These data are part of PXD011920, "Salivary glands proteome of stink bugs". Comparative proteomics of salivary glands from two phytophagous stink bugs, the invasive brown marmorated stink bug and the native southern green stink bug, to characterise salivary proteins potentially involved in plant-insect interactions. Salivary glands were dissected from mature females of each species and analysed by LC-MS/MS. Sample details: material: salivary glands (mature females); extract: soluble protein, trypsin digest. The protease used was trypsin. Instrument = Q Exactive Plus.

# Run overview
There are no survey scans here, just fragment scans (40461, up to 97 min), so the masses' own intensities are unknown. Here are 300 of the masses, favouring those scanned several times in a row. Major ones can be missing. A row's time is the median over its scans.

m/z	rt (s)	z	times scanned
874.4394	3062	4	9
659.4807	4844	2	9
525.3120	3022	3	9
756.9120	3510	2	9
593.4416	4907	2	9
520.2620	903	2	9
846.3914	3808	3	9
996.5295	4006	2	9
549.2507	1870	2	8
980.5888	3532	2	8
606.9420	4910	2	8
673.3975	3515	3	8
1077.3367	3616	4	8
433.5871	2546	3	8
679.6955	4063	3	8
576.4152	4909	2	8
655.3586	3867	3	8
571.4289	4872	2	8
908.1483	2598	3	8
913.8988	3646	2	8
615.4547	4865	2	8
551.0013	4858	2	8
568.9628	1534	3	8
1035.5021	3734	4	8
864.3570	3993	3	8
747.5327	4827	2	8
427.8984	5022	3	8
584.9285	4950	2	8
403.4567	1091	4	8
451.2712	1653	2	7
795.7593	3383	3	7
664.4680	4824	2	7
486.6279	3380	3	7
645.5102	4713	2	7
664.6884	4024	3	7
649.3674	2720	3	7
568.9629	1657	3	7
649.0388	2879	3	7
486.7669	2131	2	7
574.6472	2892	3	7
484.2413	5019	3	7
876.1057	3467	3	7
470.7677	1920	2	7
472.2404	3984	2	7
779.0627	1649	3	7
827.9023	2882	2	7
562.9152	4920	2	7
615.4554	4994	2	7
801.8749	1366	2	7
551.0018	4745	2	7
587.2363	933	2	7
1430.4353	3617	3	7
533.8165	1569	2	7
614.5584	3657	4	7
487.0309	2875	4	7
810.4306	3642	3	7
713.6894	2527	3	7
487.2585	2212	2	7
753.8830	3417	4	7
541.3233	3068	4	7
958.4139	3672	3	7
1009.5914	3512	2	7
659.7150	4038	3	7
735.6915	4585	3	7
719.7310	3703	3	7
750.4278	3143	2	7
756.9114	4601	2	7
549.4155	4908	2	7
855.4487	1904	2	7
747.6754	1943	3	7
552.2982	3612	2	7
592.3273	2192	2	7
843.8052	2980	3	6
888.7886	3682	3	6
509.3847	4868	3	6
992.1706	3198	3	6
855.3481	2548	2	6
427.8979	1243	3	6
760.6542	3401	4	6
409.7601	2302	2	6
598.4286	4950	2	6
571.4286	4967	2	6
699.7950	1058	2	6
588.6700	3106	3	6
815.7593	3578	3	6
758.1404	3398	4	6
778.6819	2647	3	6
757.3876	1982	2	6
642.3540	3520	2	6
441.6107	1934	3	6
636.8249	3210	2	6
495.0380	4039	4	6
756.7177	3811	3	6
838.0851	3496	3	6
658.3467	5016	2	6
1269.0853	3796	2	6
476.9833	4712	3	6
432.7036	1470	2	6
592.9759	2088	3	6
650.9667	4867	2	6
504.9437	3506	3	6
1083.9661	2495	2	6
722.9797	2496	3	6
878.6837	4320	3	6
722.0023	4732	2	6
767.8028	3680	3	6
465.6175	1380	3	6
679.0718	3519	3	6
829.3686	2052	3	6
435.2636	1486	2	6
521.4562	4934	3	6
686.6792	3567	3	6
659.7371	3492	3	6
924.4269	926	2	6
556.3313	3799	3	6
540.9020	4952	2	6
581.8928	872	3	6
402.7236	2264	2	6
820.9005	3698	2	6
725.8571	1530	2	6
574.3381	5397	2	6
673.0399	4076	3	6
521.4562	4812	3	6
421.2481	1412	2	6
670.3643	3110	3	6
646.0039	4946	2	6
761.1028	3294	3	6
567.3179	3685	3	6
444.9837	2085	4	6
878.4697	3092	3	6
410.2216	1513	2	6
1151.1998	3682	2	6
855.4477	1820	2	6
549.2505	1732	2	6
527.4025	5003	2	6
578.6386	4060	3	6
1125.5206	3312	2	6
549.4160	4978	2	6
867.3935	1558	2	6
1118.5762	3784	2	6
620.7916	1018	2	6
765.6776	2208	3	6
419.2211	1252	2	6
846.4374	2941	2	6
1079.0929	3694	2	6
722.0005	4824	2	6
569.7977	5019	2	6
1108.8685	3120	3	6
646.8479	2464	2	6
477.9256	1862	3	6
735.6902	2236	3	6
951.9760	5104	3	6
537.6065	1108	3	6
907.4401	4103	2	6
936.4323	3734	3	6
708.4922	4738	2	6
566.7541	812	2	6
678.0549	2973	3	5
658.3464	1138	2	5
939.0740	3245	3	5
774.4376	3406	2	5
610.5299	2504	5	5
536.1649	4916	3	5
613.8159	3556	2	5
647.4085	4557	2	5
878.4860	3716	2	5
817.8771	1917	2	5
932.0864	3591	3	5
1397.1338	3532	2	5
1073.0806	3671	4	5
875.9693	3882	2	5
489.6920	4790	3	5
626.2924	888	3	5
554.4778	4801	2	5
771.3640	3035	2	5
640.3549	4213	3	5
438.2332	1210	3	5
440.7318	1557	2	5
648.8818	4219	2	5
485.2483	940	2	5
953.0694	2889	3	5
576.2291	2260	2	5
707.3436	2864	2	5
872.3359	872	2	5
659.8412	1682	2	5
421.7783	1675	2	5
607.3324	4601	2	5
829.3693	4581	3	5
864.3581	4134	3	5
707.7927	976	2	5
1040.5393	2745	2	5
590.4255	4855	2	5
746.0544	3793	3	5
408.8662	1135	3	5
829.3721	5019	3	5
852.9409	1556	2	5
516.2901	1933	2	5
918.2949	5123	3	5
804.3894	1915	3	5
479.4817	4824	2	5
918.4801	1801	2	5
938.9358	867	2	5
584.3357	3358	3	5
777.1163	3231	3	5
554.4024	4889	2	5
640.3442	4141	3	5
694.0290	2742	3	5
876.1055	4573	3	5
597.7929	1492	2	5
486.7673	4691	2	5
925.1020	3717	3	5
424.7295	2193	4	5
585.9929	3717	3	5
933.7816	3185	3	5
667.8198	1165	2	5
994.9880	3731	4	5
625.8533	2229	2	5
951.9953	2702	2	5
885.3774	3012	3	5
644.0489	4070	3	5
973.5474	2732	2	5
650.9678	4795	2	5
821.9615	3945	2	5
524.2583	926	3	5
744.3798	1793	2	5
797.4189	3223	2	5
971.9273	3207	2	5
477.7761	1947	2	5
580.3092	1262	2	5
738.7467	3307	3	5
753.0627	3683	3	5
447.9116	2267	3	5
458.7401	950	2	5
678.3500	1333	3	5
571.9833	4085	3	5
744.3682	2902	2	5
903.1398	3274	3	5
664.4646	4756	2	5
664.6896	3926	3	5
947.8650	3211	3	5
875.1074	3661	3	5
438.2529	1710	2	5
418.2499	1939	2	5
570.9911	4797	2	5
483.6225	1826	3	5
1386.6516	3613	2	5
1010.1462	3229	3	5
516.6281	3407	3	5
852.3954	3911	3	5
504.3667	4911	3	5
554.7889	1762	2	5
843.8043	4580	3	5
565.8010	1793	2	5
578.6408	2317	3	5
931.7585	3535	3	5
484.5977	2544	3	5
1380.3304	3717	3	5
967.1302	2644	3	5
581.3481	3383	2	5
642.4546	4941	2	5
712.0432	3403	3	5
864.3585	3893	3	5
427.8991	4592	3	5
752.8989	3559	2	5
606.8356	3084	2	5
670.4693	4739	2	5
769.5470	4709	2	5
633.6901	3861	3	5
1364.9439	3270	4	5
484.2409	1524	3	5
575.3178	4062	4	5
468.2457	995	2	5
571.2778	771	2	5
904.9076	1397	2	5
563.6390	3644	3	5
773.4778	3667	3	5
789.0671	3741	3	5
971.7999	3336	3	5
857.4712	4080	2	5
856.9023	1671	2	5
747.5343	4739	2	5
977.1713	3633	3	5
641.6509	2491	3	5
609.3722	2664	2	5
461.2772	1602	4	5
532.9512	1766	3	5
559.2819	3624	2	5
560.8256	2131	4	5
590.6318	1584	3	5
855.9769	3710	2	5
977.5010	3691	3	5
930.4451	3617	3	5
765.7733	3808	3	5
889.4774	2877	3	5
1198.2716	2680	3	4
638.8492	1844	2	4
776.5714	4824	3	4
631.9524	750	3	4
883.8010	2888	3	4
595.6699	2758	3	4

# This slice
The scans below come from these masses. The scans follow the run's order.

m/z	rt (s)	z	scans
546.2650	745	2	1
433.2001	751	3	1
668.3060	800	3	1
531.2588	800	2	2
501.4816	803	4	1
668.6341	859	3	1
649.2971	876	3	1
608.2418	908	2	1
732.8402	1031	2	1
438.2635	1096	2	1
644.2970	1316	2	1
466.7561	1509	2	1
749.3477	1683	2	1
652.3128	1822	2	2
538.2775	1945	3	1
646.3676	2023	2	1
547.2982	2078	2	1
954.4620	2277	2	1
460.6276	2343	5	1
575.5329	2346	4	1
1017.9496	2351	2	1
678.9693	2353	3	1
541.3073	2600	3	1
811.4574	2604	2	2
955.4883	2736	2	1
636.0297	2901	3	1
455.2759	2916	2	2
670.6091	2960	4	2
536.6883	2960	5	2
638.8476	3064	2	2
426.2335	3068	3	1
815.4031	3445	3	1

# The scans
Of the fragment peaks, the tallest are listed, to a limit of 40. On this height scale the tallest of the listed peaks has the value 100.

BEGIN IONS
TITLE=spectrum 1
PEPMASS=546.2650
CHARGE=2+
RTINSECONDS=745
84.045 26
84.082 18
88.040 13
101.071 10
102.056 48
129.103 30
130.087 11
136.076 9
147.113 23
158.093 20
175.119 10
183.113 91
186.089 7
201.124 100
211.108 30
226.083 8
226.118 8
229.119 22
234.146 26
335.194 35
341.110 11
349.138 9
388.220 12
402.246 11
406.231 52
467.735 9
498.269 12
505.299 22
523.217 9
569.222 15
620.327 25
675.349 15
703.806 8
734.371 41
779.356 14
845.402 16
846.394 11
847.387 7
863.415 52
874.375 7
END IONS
Peak assignments: {"y1 +K": 147.113, "y2 +S": 234.146, "y3 +T": 335.194, "y4 +A": 406.231, "y5 +V": 505.299, "y6 +D": 620.327, "y7 +N": 734.371, "y8 +E": 863.415, "b2 +EV": 229.119, "y1-H2O": 129.103, "y1-NH3": 130.087, "y4-H2O": 388.220, "y8-H2O": 845.402, "y8-NH3": 846.394, "b2-H2O": 211.108, "b5-H2O": 569.222, "a1": 102.056, "a2": 201.124, "imm. E-H2O": 84.045, "imm. K-NH3": 84.082, "imm. D": 88.040}
Best match: EVENDVATSK
Estimated probability: 99%

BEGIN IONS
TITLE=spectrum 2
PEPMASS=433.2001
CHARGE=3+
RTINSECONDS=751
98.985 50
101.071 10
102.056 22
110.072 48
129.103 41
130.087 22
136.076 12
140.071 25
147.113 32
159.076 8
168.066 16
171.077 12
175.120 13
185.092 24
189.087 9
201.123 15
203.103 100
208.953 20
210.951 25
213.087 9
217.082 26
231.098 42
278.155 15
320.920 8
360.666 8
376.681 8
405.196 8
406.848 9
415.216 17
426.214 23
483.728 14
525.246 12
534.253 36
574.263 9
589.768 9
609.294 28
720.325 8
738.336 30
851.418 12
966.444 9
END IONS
Peak assignments: {"y1 +K": 147.113, "y2 +M": 278.155, "y3 +H": 415.216, "y5 +GH": 609.294, "y6 +E": 738.336, "y7 +L": 851.418, "y7^2+": 426.214, "y8 +D": 966.444, "y8^2+": 483.728, "y9^2+ +T": 534.253, "b2 +TE": 231.098, "y1-H2O": 129.103, "y1-NH3": 130.087, "y6-H2O": 720.325, "y6-H2O^2+": 360.666, "y9-H2O^2+": 525.246, "y10-H2O^2+": 589.768, "b2-H2O": 213.087, "a2": 203.103, "internal-TD-CO": 189.087, "internal-TD": 217.082, "imm. E": 102.056, "imm. H": 110.072}
Best match: TETDLEGHHMK
Estimated probability: 99%

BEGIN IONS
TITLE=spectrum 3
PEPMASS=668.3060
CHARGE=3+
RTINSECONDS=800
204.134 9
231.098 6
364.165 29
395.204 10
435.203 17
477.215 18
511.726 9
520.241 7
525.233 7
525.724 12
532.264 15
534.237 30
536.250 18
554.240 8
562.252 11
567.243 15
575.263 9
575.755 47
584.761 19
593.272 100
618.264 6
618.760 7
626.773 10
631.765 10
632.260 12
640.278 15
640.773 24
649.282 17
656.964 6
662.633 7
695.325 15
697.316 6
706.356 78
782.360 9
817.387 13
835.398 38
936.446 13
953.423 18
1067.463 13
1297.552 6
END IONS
Peak assignments: {"y2 +GK": 204.134, "y3 +C(+57.02)": 364.165, "y4 +A": 435.203, "y5 +T": 536.250, "y6 +G": 593.272, "y7 +L": 706.356, "y8 +E": 835.398, "y9 +T": 936.446, "b4": 395.204, "b5 +H": 532.264, "b6 +Y": 695.325, "b7 +S": 782.360, "b9 +GN": 953.423, "b9^2+": 477.215, "b10 +N": 1067.463, "b10^2+": 534.237, "b11^2+ +T": 584.761, "b12 +E": 1297.552, "b12^2+": 649.282, "y6-H2O": 575.263, "y8-H2O": 817.387, "b10-H2O^2+": 525.233, "b10-NH3^2+": 525.724, "b11-H2O^2+": 575.755, "b12-H2O^2+": 640.278, "b12-NH3^2+": 640.773, "b13-NH3^2+": 697.316, "prec-NH3^3+": 662.633, "internal-TE": 231.098}
Best match: TGVHHYSGNNTELGTAC(+57.02)GK
Estimated probability: 99%

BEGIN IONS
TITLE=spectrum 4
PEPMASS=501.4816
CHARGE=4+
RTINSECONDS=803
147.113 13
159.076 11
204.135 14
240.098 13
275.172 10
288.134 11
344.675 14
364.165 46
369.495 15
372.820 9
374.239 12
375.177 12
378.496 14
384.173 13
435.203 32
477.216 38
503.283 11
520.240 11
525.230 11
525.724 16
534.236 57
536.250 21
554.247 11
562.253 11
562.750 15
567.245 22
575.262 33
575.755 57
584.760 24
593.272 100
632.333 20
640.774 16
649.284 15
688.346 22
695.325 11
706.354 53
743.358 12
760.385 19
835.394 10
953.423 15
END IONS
Same neutral mass as scan 3, at another charge and at about the same time. The peaks in common include that scan's b12^2+, y2, y3, y4, y5, y6, y7 and y8.
Peak assignments: {"y1 +K": 147.113, "y2 +G": 204.135, "y3 +C(+57.02)": 364.165, "y4 +A": 435.203, "y5 +T": 536.250, "y6 +G": 593.272, "y7 +L": 706.354, "y8 +E": 835.394, "b2 +TG": 159.076, "b6": 695.325, "b9 +SGN": 953.423, "b9^2+": 477.216, "b10^2+ +N": 534.236, "b11^2+ +T": 584.760, "b12^2+ +E": 649.284, "y6-H2O": 575.262, "y6-H2O^2+": 288.134, "y7-H2O": 688.346, "y7-H2O^2+": 344.675, "b10-H2O^2+": 525.230, "b10-NH3^2+": 525.724, "b11-H2O^2+": 575.755, "b12-NH3^2+": 640.774}
Best match: TGVHHYSGNNTELGTAC(+57.02)GK
Estimated probability: 99%

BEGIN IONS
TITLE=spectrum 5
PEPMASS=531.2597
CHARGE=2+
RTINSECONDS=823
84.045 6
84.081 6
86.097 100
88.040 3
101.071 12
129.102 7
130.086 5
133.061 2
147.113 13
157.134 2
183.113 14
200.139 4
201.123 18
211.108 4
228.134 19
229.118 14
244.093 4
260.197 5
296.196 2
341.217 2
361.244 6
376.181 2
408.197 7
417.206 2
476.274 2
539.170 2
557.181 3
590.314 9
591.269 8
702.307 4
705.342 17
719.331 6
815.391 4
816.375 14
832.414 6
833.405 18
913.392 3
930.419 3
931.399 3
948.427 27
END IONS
Peak assignments: {"y1 +K": 147.113, "y2 +L": 260.197, "y3 +T": 361.244, "y4 +D": 476.274, "y5 +N": 590.314, "y6 +D": 705.342, "y7 +Q": 833.405, "y7^2+": 417.206, "y8 +D": 948.427, "b2 +LD": 229.118, "y1-H2O": 129.102, "y1-NH3": 130.086, "y7-H2O": 815.391, "y7-NH3": 816.375, "y7-H2O^2+": 408.197, "y8-H2O": 930.419, "y8-NH3": 931.399, "b2-H2O": 211.108, "a2": 201.123, "internal-DQ": 244.093, "imm. Q-NH3": 84.045, "imm. K-NH3": 84.081, "imm. L/I": 86.097, "imm. D": 88.040, "imm. Q": 101.071}
Best match: LDQDNDTLK
Estimated probability: 99%

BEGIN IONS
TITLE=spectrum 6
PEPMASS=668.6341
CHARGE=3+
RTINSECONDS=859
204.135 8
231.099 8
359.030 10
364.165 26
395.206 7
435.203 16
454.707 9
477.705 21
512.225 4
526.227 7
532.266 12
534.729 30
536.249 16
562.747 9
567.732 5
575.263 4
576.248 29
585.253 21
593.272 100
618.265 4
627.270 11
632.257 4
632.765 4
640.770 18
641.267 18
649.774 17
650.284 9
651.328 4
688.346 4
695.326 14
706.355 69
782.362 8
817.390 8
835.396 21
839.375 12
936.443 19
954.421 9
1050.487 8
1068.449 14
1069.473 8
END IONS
Against scan 4, the neutral mass is about 0.98 Da heavier. The peaks in common include scan 4's b6, y2, y3, y4, y5, y6, y7 and y8. Moved by the same mass, divided by the ion's charge: scan 4's b9 to 954.421, b9^2+ to 477.705, b10^2+ to 534.729, b11^2+ to 585.253, b12^2+ to 649.774.
Peak assignments: {"y2 +GK": 204.135, "y3 +C(+57.02)": 364.165, "y4 +A": 435.203, "y5 +T": 536.249, "y6 +G": 593.272, "y7 +L": 706.355, "y8 +E": 835.396, "y9 +T": 936.443, "y10 +N": 1050.487, "b4": 395.206, "b5 +H": 532.266, "b6 +Y": 695.326, "b7 +S": 782.362, "b8 +G": 839.375, "b9 +N(+0.98)": 954.421, "b9^2+": 477.705, "b10 +N": 1068.449, "b10^2+": 534.729, "b11^2+ +T": 585.253, "b12^2+ +E": 649.774, "y6-H2O": 575.263, "y6-NH3": 576.248, "y7-H2O": 688.346, "y8-H2O": 817.390, "b12-H2O^2+": 640.770, "b12-NH3^2+": 641.267, "internal-TE": 231.099}
Best match: TGVHHYSGN(+0.98)NTELGTAC(+57.02)GK
Estimated probability: 95%

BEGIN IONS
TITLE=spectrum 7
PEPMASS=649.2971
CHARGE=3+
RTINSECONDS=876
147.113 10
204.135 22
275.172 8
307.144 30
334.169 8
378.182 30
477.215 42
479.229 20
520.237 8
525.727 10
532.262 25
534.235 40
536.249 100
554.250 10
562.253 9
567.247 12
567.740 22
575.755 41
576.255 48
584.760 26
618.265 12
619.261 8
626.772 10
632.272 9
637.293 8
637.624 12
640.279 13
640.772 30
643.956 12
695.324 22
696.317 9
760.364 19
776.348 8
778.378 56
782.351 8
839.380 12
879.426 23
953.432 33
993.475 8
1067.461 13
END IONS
Relative to scan 3, the neutral mass is about 57.03 Da lighter. The peaks in common include scan 3's b6, b7, b9, b9^2+, b10, b10^2+, b11^2+ and y2. Shifted by that mass: that scan's y3 to 307.144, y4 to 378.182, y5 to 479.229, y6 to 536.249, y8 to 778.378.
Peak assignments: {"y1 +K": 147.113, "y2 +G": 204.135, "y3 +C": 307.144, "y4 +A": 378.182, "y5 +T": 479.229, "y6 +G": 536.249, "y8 +EL": 778.378, "y9 +T": 879.426, "y10 +N": 993.475, "y15^2+": 776.348, "b5": 532.262, "b6 +Y": 695.324, "b7 +S": 782.351, "b8 +G": 839.380, "b9 +N": 953.432, "b9^2+": 477.215, "b10 +N": 1067.461, "b10^2+": 534.235, "b11^2+ +T": 584.760, "y8-H2O": 760.364, "b10-NH3^2+": 525.727, "b11-H2O^2+": 575.755, "b12-H2O^2+": 640.279, "b12-NH3^2+": 640.772, "b11-H2O^2+ M+1": 576.255}
Best match: TGVHHYSGNNTELGTACGK
Estimated probability: 99%

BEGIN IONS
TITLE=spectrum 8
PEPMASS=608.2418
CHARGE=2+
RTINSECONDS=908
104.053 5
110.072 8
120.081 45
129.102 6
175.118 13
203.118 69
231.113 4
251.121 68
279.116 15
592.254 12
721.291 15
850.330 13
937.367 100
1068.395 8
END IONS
Peak assignments: {"y1 +R": 175.118, "y4 +QC(+57.02)E": 592.254, "y5 +E": 721.291, "y6 +E": 850.330, "y7 +S": 937.367, "y8 +M": 1068.395, "b2 +FM": 279.116, "a2": 251.121, "imm. M": 104.053, "imm. F": 120.081}
Best match: FMSEEQC(+57.02)ER
Estimated probability: 99%

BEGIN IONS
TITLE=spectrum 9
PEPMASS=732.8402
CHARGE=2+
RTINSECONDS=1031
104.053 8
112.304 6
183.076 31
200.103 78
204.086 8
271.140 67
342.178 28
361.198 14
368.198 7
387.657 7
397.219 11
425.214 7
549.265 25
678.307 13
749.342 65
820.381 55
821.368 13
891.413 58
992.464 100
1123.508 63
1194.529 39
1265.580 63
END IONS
Peak assignments: {"y5": 549.265, "y6 +E": 678.307, "y7 +A": 749.342, "y8 +A": 820.381, "y9 +A": 891.413, "y10 +T": 992.464, "y11 +M": 1123.508, "y13 +AA": 1265.580, "b2 +AQ": 200.103, "b3 +A": 271.140, "b4 +A": 342.178, "b2-NH3": 183.076, "imm. M": 104.053}
Best match: AQAAMTAAAESSAER
Estimated probability: 99%

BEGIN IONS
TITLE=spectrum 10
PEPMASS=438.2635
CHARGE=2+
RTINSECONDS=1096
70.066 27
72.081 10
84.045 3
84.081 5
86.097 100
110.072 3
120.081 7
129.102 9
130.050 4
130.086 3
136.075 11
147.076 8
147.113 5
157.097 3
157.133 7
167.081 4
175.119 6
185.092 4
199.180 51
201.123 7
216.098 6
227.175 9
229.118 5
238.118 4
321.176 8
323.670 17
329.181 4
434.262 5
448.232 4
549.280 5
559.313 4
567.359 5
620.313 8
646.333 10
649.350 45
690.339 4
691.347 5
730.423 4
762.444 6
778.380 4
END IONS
Peak assignments: {"y1 +K": 147.113, "y3 +SS": 321.176, "y4 +L": 434.262, "y6 +SQ": 649.350, "b2 +LI": 227.175, "y1-H2O": 129.102, "y1-NH3": 130.086, "a2": 199.180, "internal-IS": 201.123, "internal-SQ": 216.098, "internal-ISQ": 329.181, "imm. Q-NH3": 84.045, "imm. K-NH3": 84.081, "imm. L/I": 86.097}
Best match: LISQLSSK
Estimated probability: 95%

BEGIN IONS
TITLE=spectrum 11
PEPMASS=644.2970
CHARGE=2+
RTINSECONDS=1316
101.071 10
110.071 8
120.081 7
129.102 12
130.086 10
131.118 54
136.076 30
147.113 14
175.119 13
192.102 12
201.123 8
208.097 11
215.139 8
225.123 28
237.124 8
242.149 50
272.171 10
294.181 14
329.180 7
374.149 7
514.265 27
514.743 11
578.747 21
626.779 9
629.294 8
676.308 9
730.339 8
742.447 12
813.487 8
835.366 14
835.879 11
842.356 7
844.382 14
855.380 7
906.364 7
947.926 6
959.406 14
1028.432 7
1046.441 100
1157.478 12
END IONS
Peak assignments: {"y1 +K": 147.113, "y2 +F": 294.181, "y4 +GY": 514.265, "y5 +D": 629.294, "y6 +T": 730.339, "y7 +N": 844.382, "y8 +D": 959.406, "y9 +S": 1046.441, "b2 +LQ": 242.149, "b3 +S": 329.180, "y1-H2O": 129.102, "y1-NH3": 130.086, "y9-H2O": 1028.432, "y10-NH3": 1157.478, "y10-H2O^2+": 578.747, "b2-NH3": 225.123, "imm. Q": 101.071, "imm. F": 120.081, "imm. Y": 136.076}
Best match: LQSDNTDGYFK
Estimated probability: 99%

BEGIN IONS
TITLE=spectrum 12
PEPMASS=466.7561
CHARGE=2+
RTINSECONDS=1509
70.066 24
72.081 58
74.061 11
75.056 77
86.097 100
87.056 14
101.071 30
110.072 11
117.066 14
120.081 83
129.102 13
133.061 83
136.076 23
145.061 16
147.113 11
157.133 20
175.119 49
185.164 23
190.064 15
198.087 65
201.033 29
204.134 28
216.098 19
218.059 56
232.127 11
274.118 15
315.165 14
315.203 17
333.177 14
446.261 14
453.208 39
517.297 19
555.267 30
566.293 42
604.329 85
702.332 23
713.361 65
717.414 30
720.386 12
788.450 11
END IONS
Peak assignments: {"y1 +K": 147.113, "y2 +G": 204.134, "y3 +E": 333.177, "y4 +L": 446.261, "y5 +A": 517.297, "y6 +S": 604.329, "y7 +L": 717.414, "y8 +A": 788.450, "b2 +GS": 145.061, "b3 +A": 216.098, "y1-H2O": 129.102, "y3-H2O": 315.165, "b3-H2O": 198.087, "a2": 117.066, "imm. L/I": 86.097}
Best match: GSALSALEGK
Estimated probability: 99%

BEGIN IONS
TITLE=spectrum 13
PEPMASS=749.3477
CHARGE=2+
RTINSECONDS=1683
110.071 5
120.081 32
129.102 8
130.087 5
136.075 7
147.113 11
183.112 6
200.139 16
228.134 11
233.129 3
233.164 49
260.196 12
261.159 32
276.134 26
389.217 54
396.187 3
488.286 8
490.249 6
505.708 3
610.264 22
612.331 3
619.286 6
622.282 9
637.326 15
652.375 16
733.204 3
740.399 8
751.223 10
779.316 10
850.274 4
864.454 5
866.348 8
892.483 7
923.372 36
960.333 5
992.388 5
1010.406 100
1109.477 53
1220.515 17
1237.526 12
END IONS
Peak assignments: {"y1 +K": 147.113, "y2 +I": 260.196, "y4 +DD": 490.249, "y5 +E": 619.286, "y6 +C(+57.02)": 779.316, "y7 +S": 866.348, "y8 +G": 923.372, "y9 +S": 1010.406, "y9^2+": 505.708, "y10 +V": 1109.477, "y11 +Q": 1237.526, "b2 +LF": 261.159, "b3 +Q": 389.217, "b4 +V": 488.286, "y1-H2O": 129.102, "y1-NH3": 130.087, "y9-H2O": 992.388, "y11-NH3": 1220.515, "y11-H2O^2+": 610.264, "a2": 233.164, "internal-QV-CO": 200.139, "internal-QV": 228.134, "internal-FQ": 276.134, "imm. F": 120.081}
Best match: LFQVSGSC(+57.02)EDDIK
Estimated probability: 99%

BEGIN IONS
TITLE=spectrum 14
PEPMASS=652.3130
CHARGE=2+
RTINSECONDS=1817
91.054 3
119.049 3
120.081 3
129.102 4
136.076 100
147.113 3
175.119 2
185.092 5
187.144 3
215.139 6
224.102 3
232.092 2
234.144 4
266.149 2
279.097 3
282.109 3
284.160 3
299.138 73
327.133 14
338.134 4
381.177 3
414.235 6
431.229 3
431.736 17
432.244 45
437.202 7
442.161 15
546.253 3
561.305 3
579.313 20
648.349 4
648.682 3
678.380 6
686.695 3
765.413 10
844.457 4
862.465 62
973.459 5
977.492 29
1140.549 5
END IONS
Peak assignments: {"y1 +K": 147.113, "y2 +S": 234.144, "y4 +PT": 432.244, "y5 +F": 579.313, "y6 +V": 678.380, "y7 +S": 765.413, "y8 +P": 862.465, "y8^2+": 431.736, "y9 +D": 977.492, "y10 +Y": 1140.549, "b2 +YY": 327.133, "b3 +D": 442.161, "y1-H2O": 129.102, "y4-H2O": 414.235, "y5-H2O": 561.305, "y8-H2O": 844.457, "a2": 299.138, "internal-PS": 185.092, "internal-PSV-H2O": 266.149, "internal-YD": 279.097, "internal-PSV": 284.160, "internal-PSVF": 431.229, "imm. F": 120.081, "imm. Y": 136.076}
Best match: YYDPSVFPTSK
Estimated probability: 99%

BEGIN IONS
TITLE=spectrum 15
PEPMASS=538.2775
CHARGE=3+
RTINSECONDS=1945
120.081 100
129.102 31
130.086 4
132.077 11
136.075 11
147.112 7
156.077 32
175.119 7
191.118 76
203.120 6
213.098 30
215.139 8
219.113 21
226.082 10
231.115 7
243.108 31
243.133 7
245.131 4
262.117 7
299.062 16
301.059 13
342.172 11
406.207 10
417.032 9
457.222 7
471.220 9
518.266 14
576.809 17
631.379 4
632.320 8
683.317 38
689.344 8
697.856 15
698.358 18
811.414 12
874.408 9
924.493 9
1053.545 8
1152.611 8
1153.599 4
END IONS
Peak assignments: {"y1 +H": 156.077, "y2 +G": 213.098, "y4 +MI": 457.222, "y6 +PE": 683.317, "y7 +K": 811.414, "y7^2+": 406.207, "y8 +I": 924.493, "y9 +E": 1053.545, "y10 +V": 1152.611, "y10^2+": 576.809, "y12^2+ +NQ": 697.856, "b2 +AF": 219.113, "y9-H2O^2+": 518.266, "y11-NH3^2+": 632.320, "y12-NH3^2+": 689.344, "a2": 191.118, "internal-EI-CO": 215.139, "internal-NQ": 243.108, "internal-EI": 243.133, "internal-MI": 245.131, "internal-FN": 262.117, "internal-NQVE": 471.220, "imm. F": 120.081, "y12^2+ M+1": 698.358}
Best match: AFNQVEIKPEMIGH
Estimated probability: 99%

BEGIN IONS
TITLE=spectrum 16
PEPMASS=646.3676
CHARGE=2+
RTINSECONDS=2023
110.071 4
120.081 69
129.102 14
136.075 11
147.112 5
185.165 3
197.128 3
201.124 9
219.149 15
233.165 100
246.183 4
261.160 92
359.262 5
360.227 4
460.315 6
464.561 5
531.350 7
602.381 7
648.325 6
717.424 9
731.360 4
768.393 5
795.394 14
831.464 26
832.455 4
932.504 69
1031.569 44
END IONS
Peak assignments: {"y1 +K": 147.112, "y2 +V": 246.183, "y3 +I": 359.262, "y4 +T": 460.315, "y5 +A": 531.350, "y6 +A": 602.381, "y7 +D": 717.424, "y8 +N": 831.464, "y9 +T": 932.504, "y10 +V": 1031.569, "b2 +LF": 261.160, "b3 +V": 360.227, "y1-H2O": 129.102, "a2": 233.165, "internal-VT": 201.124, "imm. F": 120.081}
Best match: LFVTNDAATIVK
Estimated probability: 99%

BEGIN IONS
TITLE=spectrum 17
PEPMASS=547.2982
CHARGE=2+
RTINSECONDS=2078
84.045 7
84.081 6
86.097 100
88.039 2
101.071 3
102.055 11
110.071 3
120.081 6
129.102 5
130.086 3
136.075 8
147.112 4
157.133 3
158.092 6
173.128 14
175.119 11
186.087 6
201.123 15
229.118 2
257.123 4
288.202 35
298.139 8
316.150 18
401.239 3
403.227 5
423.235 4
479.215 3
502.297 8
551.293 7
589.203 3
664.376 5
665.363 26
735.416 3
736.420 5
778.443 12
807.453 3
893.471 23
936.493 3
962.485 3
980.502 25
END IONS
Peak assignments: {"y1 +R": 175.119, "y2 +L": 288.202, "y3 +D": 403.227, "y4 +V": 502.297, "y5 +Y": 665.363, "y6 +L": 778.443, "y7 +D": 893.471, "y8 +S": 980.502, "b2 +IS": 201.123, "b3 +D": 316.150, "y1-NH3": 158.092, "y8-H2O": 962.485, "b3-H2O": 298.139, "a2": 173.128, "internal-DL": 229.118, "internal-SDLY": 479.215, "imm. L/I": 86.097, "imm. D": 88.039, "imm. Y": 136.075}
Best match: ISDLYVDLR
Estimated probability: 99%

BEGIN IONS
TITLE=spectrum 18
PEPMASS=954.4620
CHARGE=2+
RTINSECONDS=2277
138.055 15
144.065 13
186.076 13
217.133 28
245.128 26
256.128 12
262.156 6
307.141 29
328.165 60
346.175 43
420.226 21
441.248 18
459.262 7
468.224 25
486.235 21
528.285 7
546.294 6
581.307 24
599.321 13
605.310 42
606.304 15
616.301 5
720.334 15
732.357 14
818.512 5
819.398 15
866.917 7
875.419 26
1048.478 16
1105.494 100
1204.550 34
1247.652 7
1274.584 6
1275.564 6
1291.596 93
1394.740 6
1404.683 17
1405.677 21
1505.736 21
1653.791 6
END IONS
Peak assignments: {"y2 +C(+57.02)K": 307.141, "y3 +I": 420.226, "y5 +GQ": 605.310, "y6 +D": 720.334, "y7 +V": 819.398, "y9 +ND": 1048.478, "y10 +G": 1105.494, "y11 +V": 1204.550, "y12 +S": 1291.596, "y13 +I": 1404.683, "y14 +T": 1505.736, "y16^2+ +PF": 875.419, "b3 +SAP": 256.128, "y12-NH3": 1274.584, "y16-NH3^2+": 866.917, "b5-H2O": 486.235, "b6-H2O": 599.321, "internal-PF-CO": 217.133, "internal-PF": 245.128, "internal-PFT-H2O": 328.165, "internal-PFT": 346.175, "internal-PFTI": 459.262, "internal-PFTIS": 546.294, "y13 M+1": 1405.677}
Best match: SAPFTISVGNDVDGQIC(+57.02)K
Estimated probability: 99%

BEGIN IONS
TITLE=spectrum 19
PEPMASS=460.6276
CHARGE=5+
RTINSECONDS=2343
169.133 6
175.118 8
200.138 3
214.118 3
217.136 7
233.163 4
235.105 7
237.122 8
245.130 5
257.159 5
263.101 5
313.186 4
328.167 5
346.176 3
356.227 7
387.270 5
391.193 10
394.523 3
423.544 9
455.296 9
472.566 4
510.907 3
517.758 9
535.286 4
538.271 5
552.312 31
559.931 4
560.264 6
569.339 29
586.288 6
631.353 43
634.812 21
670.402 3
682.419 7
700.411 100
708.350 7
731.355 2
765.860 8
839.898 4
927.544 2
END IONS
Peak assignments: {"y1 +R": 175.118, "y4 +EPH": 538.271, "y9^2+": 517.758, "y10^2+ +H": 586.288, "y10^3+": 391.193, "y11^2+ +P": 634.812, "y11^3+": 423.544, "y12^2+ +F": 708.350, "y12^3+": 472.566, "y13^2+ +D": 765.860, "y13^3+": 510.907, "y14^3+ +F": 559.931, "b2 +IM": 245.130, "b3 +T": 346.176, "b3-H2O": 328.167, "a2": 217.136, "y14^3+ M+1": 560.264}
Best match: IMTYLFDFPHGARPDEPHR
Estimated probability: 99%

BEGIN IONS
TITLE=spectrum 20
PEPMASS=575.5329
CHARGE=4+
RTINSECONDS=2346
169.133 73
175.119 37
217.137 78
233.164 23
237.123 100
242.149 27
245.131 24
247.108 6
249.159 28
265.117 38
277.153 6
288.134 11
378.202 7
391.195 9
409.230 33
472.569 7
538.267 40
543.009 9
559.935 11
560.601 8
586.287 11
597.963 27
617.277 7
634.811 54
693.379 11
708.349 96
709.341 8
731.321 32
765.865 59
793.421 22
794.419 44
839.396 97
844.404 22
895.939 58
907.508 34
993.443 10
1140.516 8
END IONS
The same neutral mass as scan 19, in a different charge state and at about the same time. The peaks in common include scan 19's y4, y10^2+, y10^3+, y11^2+, y12^2+, y12^3+, y13^2+ and y14^3+.
Peak assignments: {"y1 +R": 175.119, "y3 +PH": 409.230, "y4 +E": 538.267, "y10^2+": 586.287, "y10^3+": 391.195, "y11^2+ +P": 634.811, "y12^2+ +F": 708.349, "y12^3+": 472.569, "y13^2+ +D": 765.865, "y14^2+ +F": 839.396, "y14^3+": 559.935, "y15^2+ +L": 895.939, "b2 +IM": 245.131, "a2": 217.137, "internal-TY-CO": 237.123, "internal-TY-H2O": 247.108, "internal-YL-CO": 249.159, "internal-TY": 265.117, "internal-YL": 277.153, "internal-TYL": 378.202}
Best match: IMTYLFDFPHGARPDEPHR
Estimated probability: 99%

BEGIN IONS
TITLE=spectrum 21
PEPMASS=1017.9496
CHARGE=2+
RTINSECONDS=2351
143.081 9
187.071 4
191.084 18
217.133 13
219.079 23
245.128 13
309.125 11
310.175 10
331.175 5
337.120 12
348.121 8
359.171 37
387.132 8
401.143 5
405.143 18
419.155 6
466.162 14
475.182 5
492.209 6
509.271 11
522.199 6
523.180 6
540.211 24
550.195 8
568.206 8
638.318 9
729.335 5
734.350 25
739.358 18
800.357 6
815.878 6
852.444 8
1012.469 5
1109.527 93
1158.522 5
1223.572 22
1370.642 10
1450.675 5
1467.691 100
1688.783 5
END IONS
Peak assignments: {"y2 +YK": 310.175, "y4 +AQ": 509.271, "y5 +E": 638.318, "y6 +T": 739.358, "y7 +L": 852.444, "y8 +C(+57.02)": 1012.469, "y9 +P": 1109.527, "y10 +N": 1223.572, "y11 +F": 1370.642, "y12 +P": 1467.691, "y12^2+": 734.350, "y13^2+ +Y": 815.878, "b2 +SM": 219.079, "b3 +Q(+0.98)": 348.121, "b4 +G": 405.143, "b5 +Y": 568.206, "y12-NH3": 1450.675, "b4-H2O": 387.132, "b5-H2O": 550.195, "a2": 191.084, "a5": 540.211, "internal-Q(+0.98)G": 187.071, "internal-PF-CO": 217.133, "internal-PF": 245.128, "internal-PFN": 359.171, "internal-EAQY": 492.209, "internal-PFNPC(+57.02)L": 729.335}
Best match: SMQ(+0.98)GYPFNPC(+57.02)LTEAQYK
Estimated probability: 99%

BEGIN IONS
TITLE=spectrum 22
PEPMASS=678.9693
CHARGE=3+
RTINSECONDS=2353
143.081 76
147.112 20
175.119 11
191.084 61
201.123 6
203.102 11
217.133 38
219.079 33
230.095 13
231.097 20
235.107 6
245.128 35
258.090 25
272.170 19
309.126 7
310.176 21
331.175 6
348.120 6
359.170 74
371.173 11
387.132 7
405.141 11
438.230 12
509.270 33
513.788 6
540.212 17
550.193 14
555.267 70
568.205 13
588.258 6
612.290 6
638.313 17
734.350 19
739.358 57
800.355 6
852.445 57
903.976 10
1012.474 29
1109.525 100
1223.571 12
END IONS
Same neutral mass as scan 21, at another charge and at about the same time. The peaks in common include that scan's y4, y5, y6, y7, y8, y9, y10 and y12^2+.
Peak assignments: {"y1 +K": 147.112, "y2 +Y": 310.176, "y3 +Q": 438.230, "y4 +A": 509.270, "y5 +E": 638.313, "y6 +T": 739.358, "y7 +L": 852.445, "y8 +C(+57.02)": 1012.474, "y9 +P": 1109.525, "y9^2+": 555.267, "y10 +N": 1223.571, "y10^2+": 612.290, "y12^2+ +PF": 734.350, "b2 +SM": 219.079, "b3 +Q(+0.98)": 348.120, "b4 +G": 405.141, "b5 +Y": 568.205, "b4-H2O": 387.132, "b5-H2O": 550.193, "a2": 191.084, "a5": 540.212, "internal-TE-CO": 203.102, "internal-PF-CO": 217.133, "internal-PC(+57.02)-CO": 230.095, "internal-TE": 231.097, "internal-PF": 245.128, "internal-PC(+57.02)": 258.090, "internal-PFN": 359.170, "internal-PC(+57.02)L": 371.173}
Best match: SMQ(+0.98)GYPFNPC(+57.02)LTEAQYK
Estimated probability: 99%

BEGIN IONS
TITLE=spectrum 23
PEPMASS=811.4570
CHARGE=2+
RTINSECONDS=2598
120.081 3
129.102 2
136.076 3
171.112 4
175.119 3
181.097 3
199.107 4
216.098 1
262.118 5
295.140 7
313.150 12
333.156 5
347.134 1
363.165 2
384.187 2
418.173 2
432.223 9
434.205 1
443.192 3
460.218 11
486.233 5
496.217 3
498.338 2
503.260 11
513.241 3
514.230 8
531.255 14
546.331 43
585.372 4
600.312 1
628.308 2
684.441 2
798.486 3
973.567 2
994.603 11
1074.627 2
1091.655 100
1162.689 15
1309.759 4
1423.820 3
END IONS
Peak assignments: {"y1 +R": 175.119, "y4 +PLI": 498.338, "y5 +S": 585.372, "y6 +V": 684.441, "y7 +N": 798.486, "y9 +PV": 994.603, "y10 +P": 1091.655, "y10^2+": 546.331, "y11 +A": 1162.689, "y12 +F": 1309.759, "b2 +PT": 199.107, "b3 +N": 313.150, "b4 +F": 460.218, "b5 +A": 531.255, "b6 +P": 628.308, "y10-NH3": 1074.627, "b2-H2O": 181.097, "b3-H2O": 295.140, "b4-NH3": 443.192, "b5-H2O": 513.241, "b5-NH3": 514.230, "a2": 171.112, "a4": 432.223, "a5": 503.260, "a6": 600.312, "internal-TN": 216.098, "internal-NF": 262.118, "internal-NFA": 333.156, "internal-TNF": 363.165, "internal-TNFA": 434.205, "imm. F": 120.081}
Best match: PTNFAPPVNVSPLIR
Estimated probability: 99%

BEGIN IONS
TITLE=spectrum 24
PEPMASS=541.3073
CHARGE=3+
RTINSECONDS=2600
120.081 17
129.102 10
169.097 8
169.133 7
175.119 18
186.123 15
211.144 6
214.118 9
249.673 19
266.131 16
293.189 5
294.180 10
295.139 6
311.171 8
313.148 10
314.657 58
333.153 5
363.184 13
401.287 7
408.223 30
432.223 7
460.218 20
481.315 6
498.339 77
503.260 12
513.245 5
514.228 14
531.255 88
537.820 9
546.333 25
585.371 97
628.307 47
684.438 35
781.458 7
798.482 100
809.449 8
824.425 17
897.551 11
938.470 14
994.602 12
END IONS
The same neutral mass as scan 23, in a different charge state and at about the same time. Shared peaks include that scan's b6, y1, y4, y5, y6, y7, y9 and y10^2+.
Peak assignments: {"y1 +R": 175.119, "y3 +LI": 401.287, "y4 +P": 498.339, "y4^2+": 249.673, "y5 +S": 585.371, "y5^2+": 293.189, "y6 +V": 684.438, "y7 +N": 798.482, "y8 +V": 897.551, "y9 +P": 994.602, "y10^2+ +P": 546.333, "b3 +PTN": 313.148, "b4 +F": 460.218, "b5 +A": 531.255, "b6 +P": 628.307, "b8 +PV": 824.425, "b9 +N": 938.470, "y4-NH3": 481.315, "y7-NH3": 781.458, "y10-NH3^2+": 537.820, "b3-H2O": 295.139, "b5-H2O": 513.245, "b5-NH3": 514.228, "a4": 432.223, "a5": 503.260, "internal-AP": 169.097, "internal-VN-CO": 186.123, "internal-PL": 211.144, "internal-VN": 214.118, "internal-PPV": 294.180, "internal-PVN": 311.171, "internal-NFA": 333.153, "internal-PPVN": 408.223, "imm. F": 120.081}
Best match: PTNFAPPVNVSPLIR
Estimated probability: 99%

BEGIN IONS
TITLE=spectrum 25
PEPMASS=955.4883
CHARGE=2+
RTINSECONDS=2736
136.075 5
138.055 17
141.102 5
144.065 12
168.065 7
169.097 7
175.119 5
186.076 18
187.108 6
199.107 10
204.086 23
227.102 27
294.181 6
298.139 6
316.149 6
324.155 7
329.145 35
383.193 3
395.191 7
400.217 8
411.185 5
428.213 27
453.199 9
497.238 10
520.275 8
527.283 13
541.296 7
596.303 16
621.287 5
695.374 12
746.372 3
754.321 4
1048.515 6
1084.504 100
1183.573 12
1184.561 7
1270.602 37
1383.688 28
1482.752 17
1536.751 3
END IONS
Peak assignments: {"y1 +R": 175.119, "y9": 1084.504, "y10 +V": 1183.573, "y11 +S": 1270.602, "y12 +I": 1383.688, "y13 +V": 1482.752, "b3 +VND": 329.145, "b4 +V": 428.213, "b5 +V": 527.283, "b4-NH3": 411.185, "a4": 400.217, "internal-SV-H2O": 169.097, "internal-SV": 187.108, "imm. Y": 136.075}
Best match: VNDVVISVPSYFTNAER
Estimated probability: 90%

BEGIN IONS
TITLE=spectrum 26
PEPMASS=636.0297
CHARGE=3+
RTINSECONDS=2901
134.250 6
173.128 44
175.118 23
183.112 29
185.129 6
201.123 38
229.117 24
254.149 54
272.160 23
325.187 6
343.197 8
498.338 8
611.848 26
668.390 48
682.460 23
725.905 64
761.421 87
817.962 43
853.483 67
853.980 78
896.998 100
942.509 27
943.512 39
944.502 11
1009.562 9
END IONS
Peak assignments: {"y1 +R": 175.118, "y4 +PLL": 498.338, "y6 +AI": 682.460, "y9 +PDD": 1009.562, "y11^2+ +GR": 611.848, "y12^2+ +L": 668.390, "y13^2+ +D": 725.905, "y14^2+ +A": 761.421, "y15^2+ +L": 817.962, "y16^2+ +A": 853.483, "y17^2+ +S": 896.998, "b2 +IS": 201.123, "b3 +A": 272.160, "b2-H2O": 183.112, "b3-H2O": 254.149, "a2": 173.128, "internal-AL": 185.129, "internal-DL": 229.117, "internal-SALA": 343.197, "y16^2+ M+1": 853.980}
Best match: ISALADLGRPDDAIPLLR
Estimated probability: 99%

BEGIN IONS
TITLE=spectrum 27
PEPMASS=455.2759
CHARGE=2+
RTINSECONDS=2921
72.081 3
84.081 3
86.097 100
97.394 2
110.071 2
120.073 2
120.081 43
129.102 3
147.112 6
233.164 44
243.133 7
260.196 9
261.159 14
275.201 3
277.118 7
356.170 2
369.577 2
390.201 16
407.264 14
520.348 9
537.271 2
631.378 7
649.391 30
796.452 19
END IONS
Peak assignments: {"y1 +K": 147.112, "y2 +L": 260.196, "y3 +F": 407.264, "y4 +I": 520.348, "y5 +E": 649.391, "y6 +F": 796.452, "b2 +LF": 261.159, "b3 +E": 390.201, "y1-H2O": 129.102, "y5-H2O": 631.378, "a2": 233.164, "internal-EI": 243.133, "internal-FE": 277.118, "internal-FEIF": 537.271, "imm. K-NH3": 84.081, "imm. L/I": 86.097, "imm. F": 120.081}
Best match: LFEIFLK
Estimated probability: 99%

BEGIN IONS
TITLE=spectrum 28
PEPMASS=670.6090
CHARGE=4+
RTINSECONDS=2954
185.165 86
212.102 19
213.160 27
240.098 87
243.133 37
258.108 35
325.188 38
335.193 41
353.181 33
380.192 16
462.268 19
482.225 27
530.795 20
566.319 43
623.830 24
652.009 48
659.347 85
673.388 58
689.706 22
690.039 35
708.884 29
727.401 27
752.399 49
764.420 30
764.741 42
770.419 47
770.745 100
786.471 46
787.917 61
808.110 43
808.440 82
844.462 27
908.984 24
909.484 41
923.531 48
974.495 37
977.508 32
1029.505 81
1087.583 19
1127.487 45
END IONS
Peak assignments: {"y3 +STK": 335.193, "y7": 673.388, "y8 +L": 786.471, "y9 +H": 923.531, "y9^2+": 462.268, "y10^2+ +H": 530.795, "y11^2+ +A": 566.319, "y12^2+ +D": 623.830, "y13^2+ +A": 659.347, "y14^2+ +V": 708.884, "y15^2+ +S": 752.399, "y16^2+ +A": 787.917, "y17^2+ +L": 844.462, "y18^2+ +E": 908.984, "y19^2+ +H": 977.508, "y19^3+": 652.009, "y20^3+ +L": 689.706, "y21^3+ +L": 727.401, "y22^3+ +E": 770.419, "y23^3+ +I": 808.110, "b2 +EQ": 258.108, "b2-H2O": 240.098, "b3-H2O": 353.181, "b4-H2O": 482.225, "b8-H2O": 974.495, "b9-H2O": 1087.583, "internal-IE": 243.133, "internal-LHE": 380.192, "y20^3+ M+1": 690.039, "y23^3+ M+1": 808.440, "y18^2+ M+1": 909.484}
Best match: EQIELLHELASVADAHHLGPAISTK
Estimated probability: 99%

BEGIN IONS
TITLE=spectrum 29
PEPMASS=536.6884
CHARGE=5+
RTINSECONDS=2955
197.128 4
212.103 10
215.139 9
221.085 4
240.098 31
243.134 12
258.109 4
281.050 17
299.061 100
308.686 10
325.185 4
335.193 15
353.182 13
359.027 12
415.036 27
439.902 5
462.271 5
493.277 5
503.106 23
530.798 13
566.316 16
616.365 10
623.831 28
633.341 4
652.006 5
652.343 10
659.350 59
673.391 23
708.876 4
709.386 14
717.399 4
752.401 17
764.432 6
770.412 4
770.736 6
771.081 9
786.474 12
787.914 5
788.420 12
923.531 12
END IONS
The same neutral mass as scan 28, at another charge and at about the same time. Shared peaks include that scan's y11^2+, y12^2+, y13^2+, y14^2+, y15^2+, y16^2+, y19^3+ and y22^3+.
Peak assignments: {"y3 +STK": 335.193, "y6 +PAI": 616.365, "y6^2+": 308.686, "y7 +G": 673.391, "y8 +L": 786.474, "y9 +H": 923.531, "y9^2+": 462.271, "y10^2+ +H": 530.798, "y11^2+ +A": 566.316, "y12^2+ +D": 623.831, "y13^2+ +A": 659.350, "y13^3+": 439.902, "y14^2+ +V": 708.876, "y15^2+ +S": 752.401, "y16^2+ +A": 787.914, "y19^3+ +HEL": 652.006, "y22^3+ +ELL": 770.412, "b2 +EQ": 258.109, "b2-H2O": 240.098, "b3-H2O": 353.182, "b6-NH3": 709.386, "internal-IE-CO": 215.139, "internal-IE": 243.134, "internal-ELLH": 493.277, "y19^3+ M+1": 652.343}
Best match: EQIELLHELASVADAHHLGPAISTK
Estimated probability: 99%

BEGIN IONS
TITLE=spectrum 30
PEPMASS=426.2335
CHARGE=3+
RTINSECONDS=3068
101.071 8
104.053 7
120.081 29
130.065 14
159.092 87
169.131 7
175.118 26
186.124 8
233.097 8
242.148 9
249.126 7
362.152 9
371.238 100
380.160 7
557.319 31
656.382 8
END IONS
Peak assignments: {"y1 +R": 175.118, "y3 +PV": 371.238, "y3^2+": 186.124, "y4 +W": 557.319, "y5 +V": 656.382, "b2 +FT": 249.126, "b3 +M": 380.160, "b3-H2O": 362.152, "internal-TM": 233.097, "internal-LQ": 242.148, "imm. Q": 101.071, "imm. M": 104.053, "imm. F": 120.081, "imm. W": 159.092}
Best match: FTMLQVWPVR
Estimated probability: 99%

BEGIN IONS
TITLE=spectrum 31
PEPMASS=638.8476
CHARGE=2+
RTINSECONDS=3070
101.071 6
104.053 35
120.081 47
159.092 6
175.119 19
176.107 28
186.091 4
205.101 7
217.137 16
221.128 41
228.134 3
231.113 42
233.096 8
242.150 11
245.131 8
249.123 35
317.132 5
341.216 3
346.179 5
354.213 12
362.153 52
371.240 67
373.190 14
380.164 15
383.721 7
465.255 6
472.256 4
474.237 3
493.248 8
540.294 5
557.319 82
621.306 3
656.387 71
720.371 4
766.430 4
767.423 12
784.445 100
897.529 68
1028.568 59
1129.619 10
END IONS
The same neutral mass as scan 30, at another charge and at about the same time. Shared peaks include that scan's b2, b3, y1, y3, y4 and y5.
Peak assignments: {"y1 +R": 175.119, "y3 +PV": 371.240, "y4 +W": 557.319, "y5 +V": 656.387, "y6 +Q": 784.445, "y7 +L": 897.529, "y8 +M": 1028.568, "y9 +T": 1129.619, "b2 +FT": 249.123, "b3 +M": 380.164, "b4 +L": 493.248, "b5 +Q": 621.306, "b6 +V": 720.371, "y3-NH3": 354.213, "y4-NH3": 540.294, "y6-NH3": 767.423, "b2-H2O": 231.113, "b3-H2O": 362.153, "a2": 221.128, "a4": 465.255, "internal-TM-CO": 205.101, "internal-ML-CO": 217.137, "internal-QV": 228.134, "internal-TM": 233.096, "internal-LQ": 242.150, "internal-ML": 245.131, "internal-LQV": 341.216, "internal-TML": 346.179, "internal-MLQ": 373.190, "internal-MLQV": 472.256, "internal-TMLQ": 474.237, "imm. Q": 101.071, "imm. M": 104.053, "imm. F": 120.081, "imm. W": 159.092}
Best match: FTMLQVWPVR
Estimated probability: 99%

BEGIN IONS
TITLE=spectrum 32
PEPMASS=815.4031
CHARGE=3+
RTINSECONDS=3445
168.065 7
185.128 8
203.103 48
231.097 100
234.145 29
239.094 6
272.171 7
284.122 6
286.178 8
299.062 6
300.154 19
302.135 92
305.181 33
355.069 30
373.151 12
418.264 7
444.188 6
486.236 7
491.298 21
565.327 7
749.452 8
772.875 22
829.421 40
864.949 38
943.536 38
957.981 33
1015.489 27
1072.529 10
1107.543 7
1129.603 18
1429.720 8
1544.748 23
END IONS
Peak assignments: {"y2 +SK": 234.145, "y3 +A": 305.181, "y4 +L": 418.264, "y5 +F": 565.327, "y7 +AL": 749.452, "y9 +GH": 943.536, "y10 +W": 1129.603, "y13 +NDA": 1429.720, "y14 +D": 1544.748, "y14^2+": 772.875, "y15^2+ +I": 829.421, "y16^2+ +A": 864.949, "y17^2+ +W": 957.981, "y20^2+ +ALD": 1107.543, "b2 +TE": 231.097, "b3 +A": 302.135, "b9": 1015.489, "b3-H2O": 284.122, "a2": 203.103, "internal-AL": 185.128, "internal-ALD": 300.154, "internal-DWA": 373.151, "internal-ALDW": 486.236}
Best match: TEALDWAIDNDAWGHALFLASK
Estimated probability: 99%

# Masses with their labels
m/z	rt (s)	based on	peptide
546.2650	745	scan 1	EVENDVATSK
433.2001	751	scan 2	TETDLEGHHMK
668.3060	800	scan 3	TGVHHYSGNNTELGTAC(+57.02)GK
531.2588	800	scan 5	LDQDNDTLK
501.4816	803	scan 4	TGVHHYSGNNTELGTAC(+57.02)GK
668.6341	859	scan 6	TGVHHYSGN(+0.98)NTELGTAC(+57.02)GK
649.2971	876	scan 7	TGVHHYSGNNTELGTACGK
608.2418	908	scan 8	FMSEEQC(+57.02)ER
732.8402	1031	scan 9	AQAAMTAAAESSAER
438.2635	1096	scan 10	LISQLSSK
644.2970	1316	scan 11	LQSDNTDGYFK
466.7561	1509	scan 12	GSALSALEGK
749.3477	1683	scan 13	LFQVSGSC(+57.02)EDDIK
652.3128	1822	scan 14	YYDPSVFPTSK
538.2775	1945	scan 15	AFNQVEIKPEMIGH
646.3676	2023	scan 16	LFVTNDAATIVK
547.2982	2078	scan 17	ISDLYVDLR
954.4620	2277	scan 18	SAPFTISVGNDVDGQIC(+57.02)K
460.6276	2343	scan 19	IMTYLFDFPHGARPDEPHR
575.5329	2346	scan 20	IMTYLFDFPHGARPDEPHR
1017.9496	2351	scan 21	SMQ(+0.98)GYPFNPC(+57.02)LTEAQYK
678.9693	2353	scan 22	SMQ(+0.98)GYPFNPC(+57.02)LTEAQYK
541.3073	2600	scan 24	PTNFAPPVNVSPLIR
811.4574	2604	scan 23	PTNFAPPVNVSPLIR
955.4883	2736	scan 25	VNDVVISVPSYFTNAER
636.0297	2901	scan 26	ISALADLGRPDDAIPLLR
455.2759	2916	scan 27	LFEIFLK
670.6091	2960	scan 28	EQIELLHELASVADAHHLGPAISTK
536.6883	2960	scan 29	EQIELLHELASVADAHHLGPAISTK
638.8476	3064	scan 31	FTMLQVWPVR
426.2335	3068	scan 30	FTMLQVWPVR
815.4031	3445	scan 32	TEALDWAIDNDAWGHALFLASK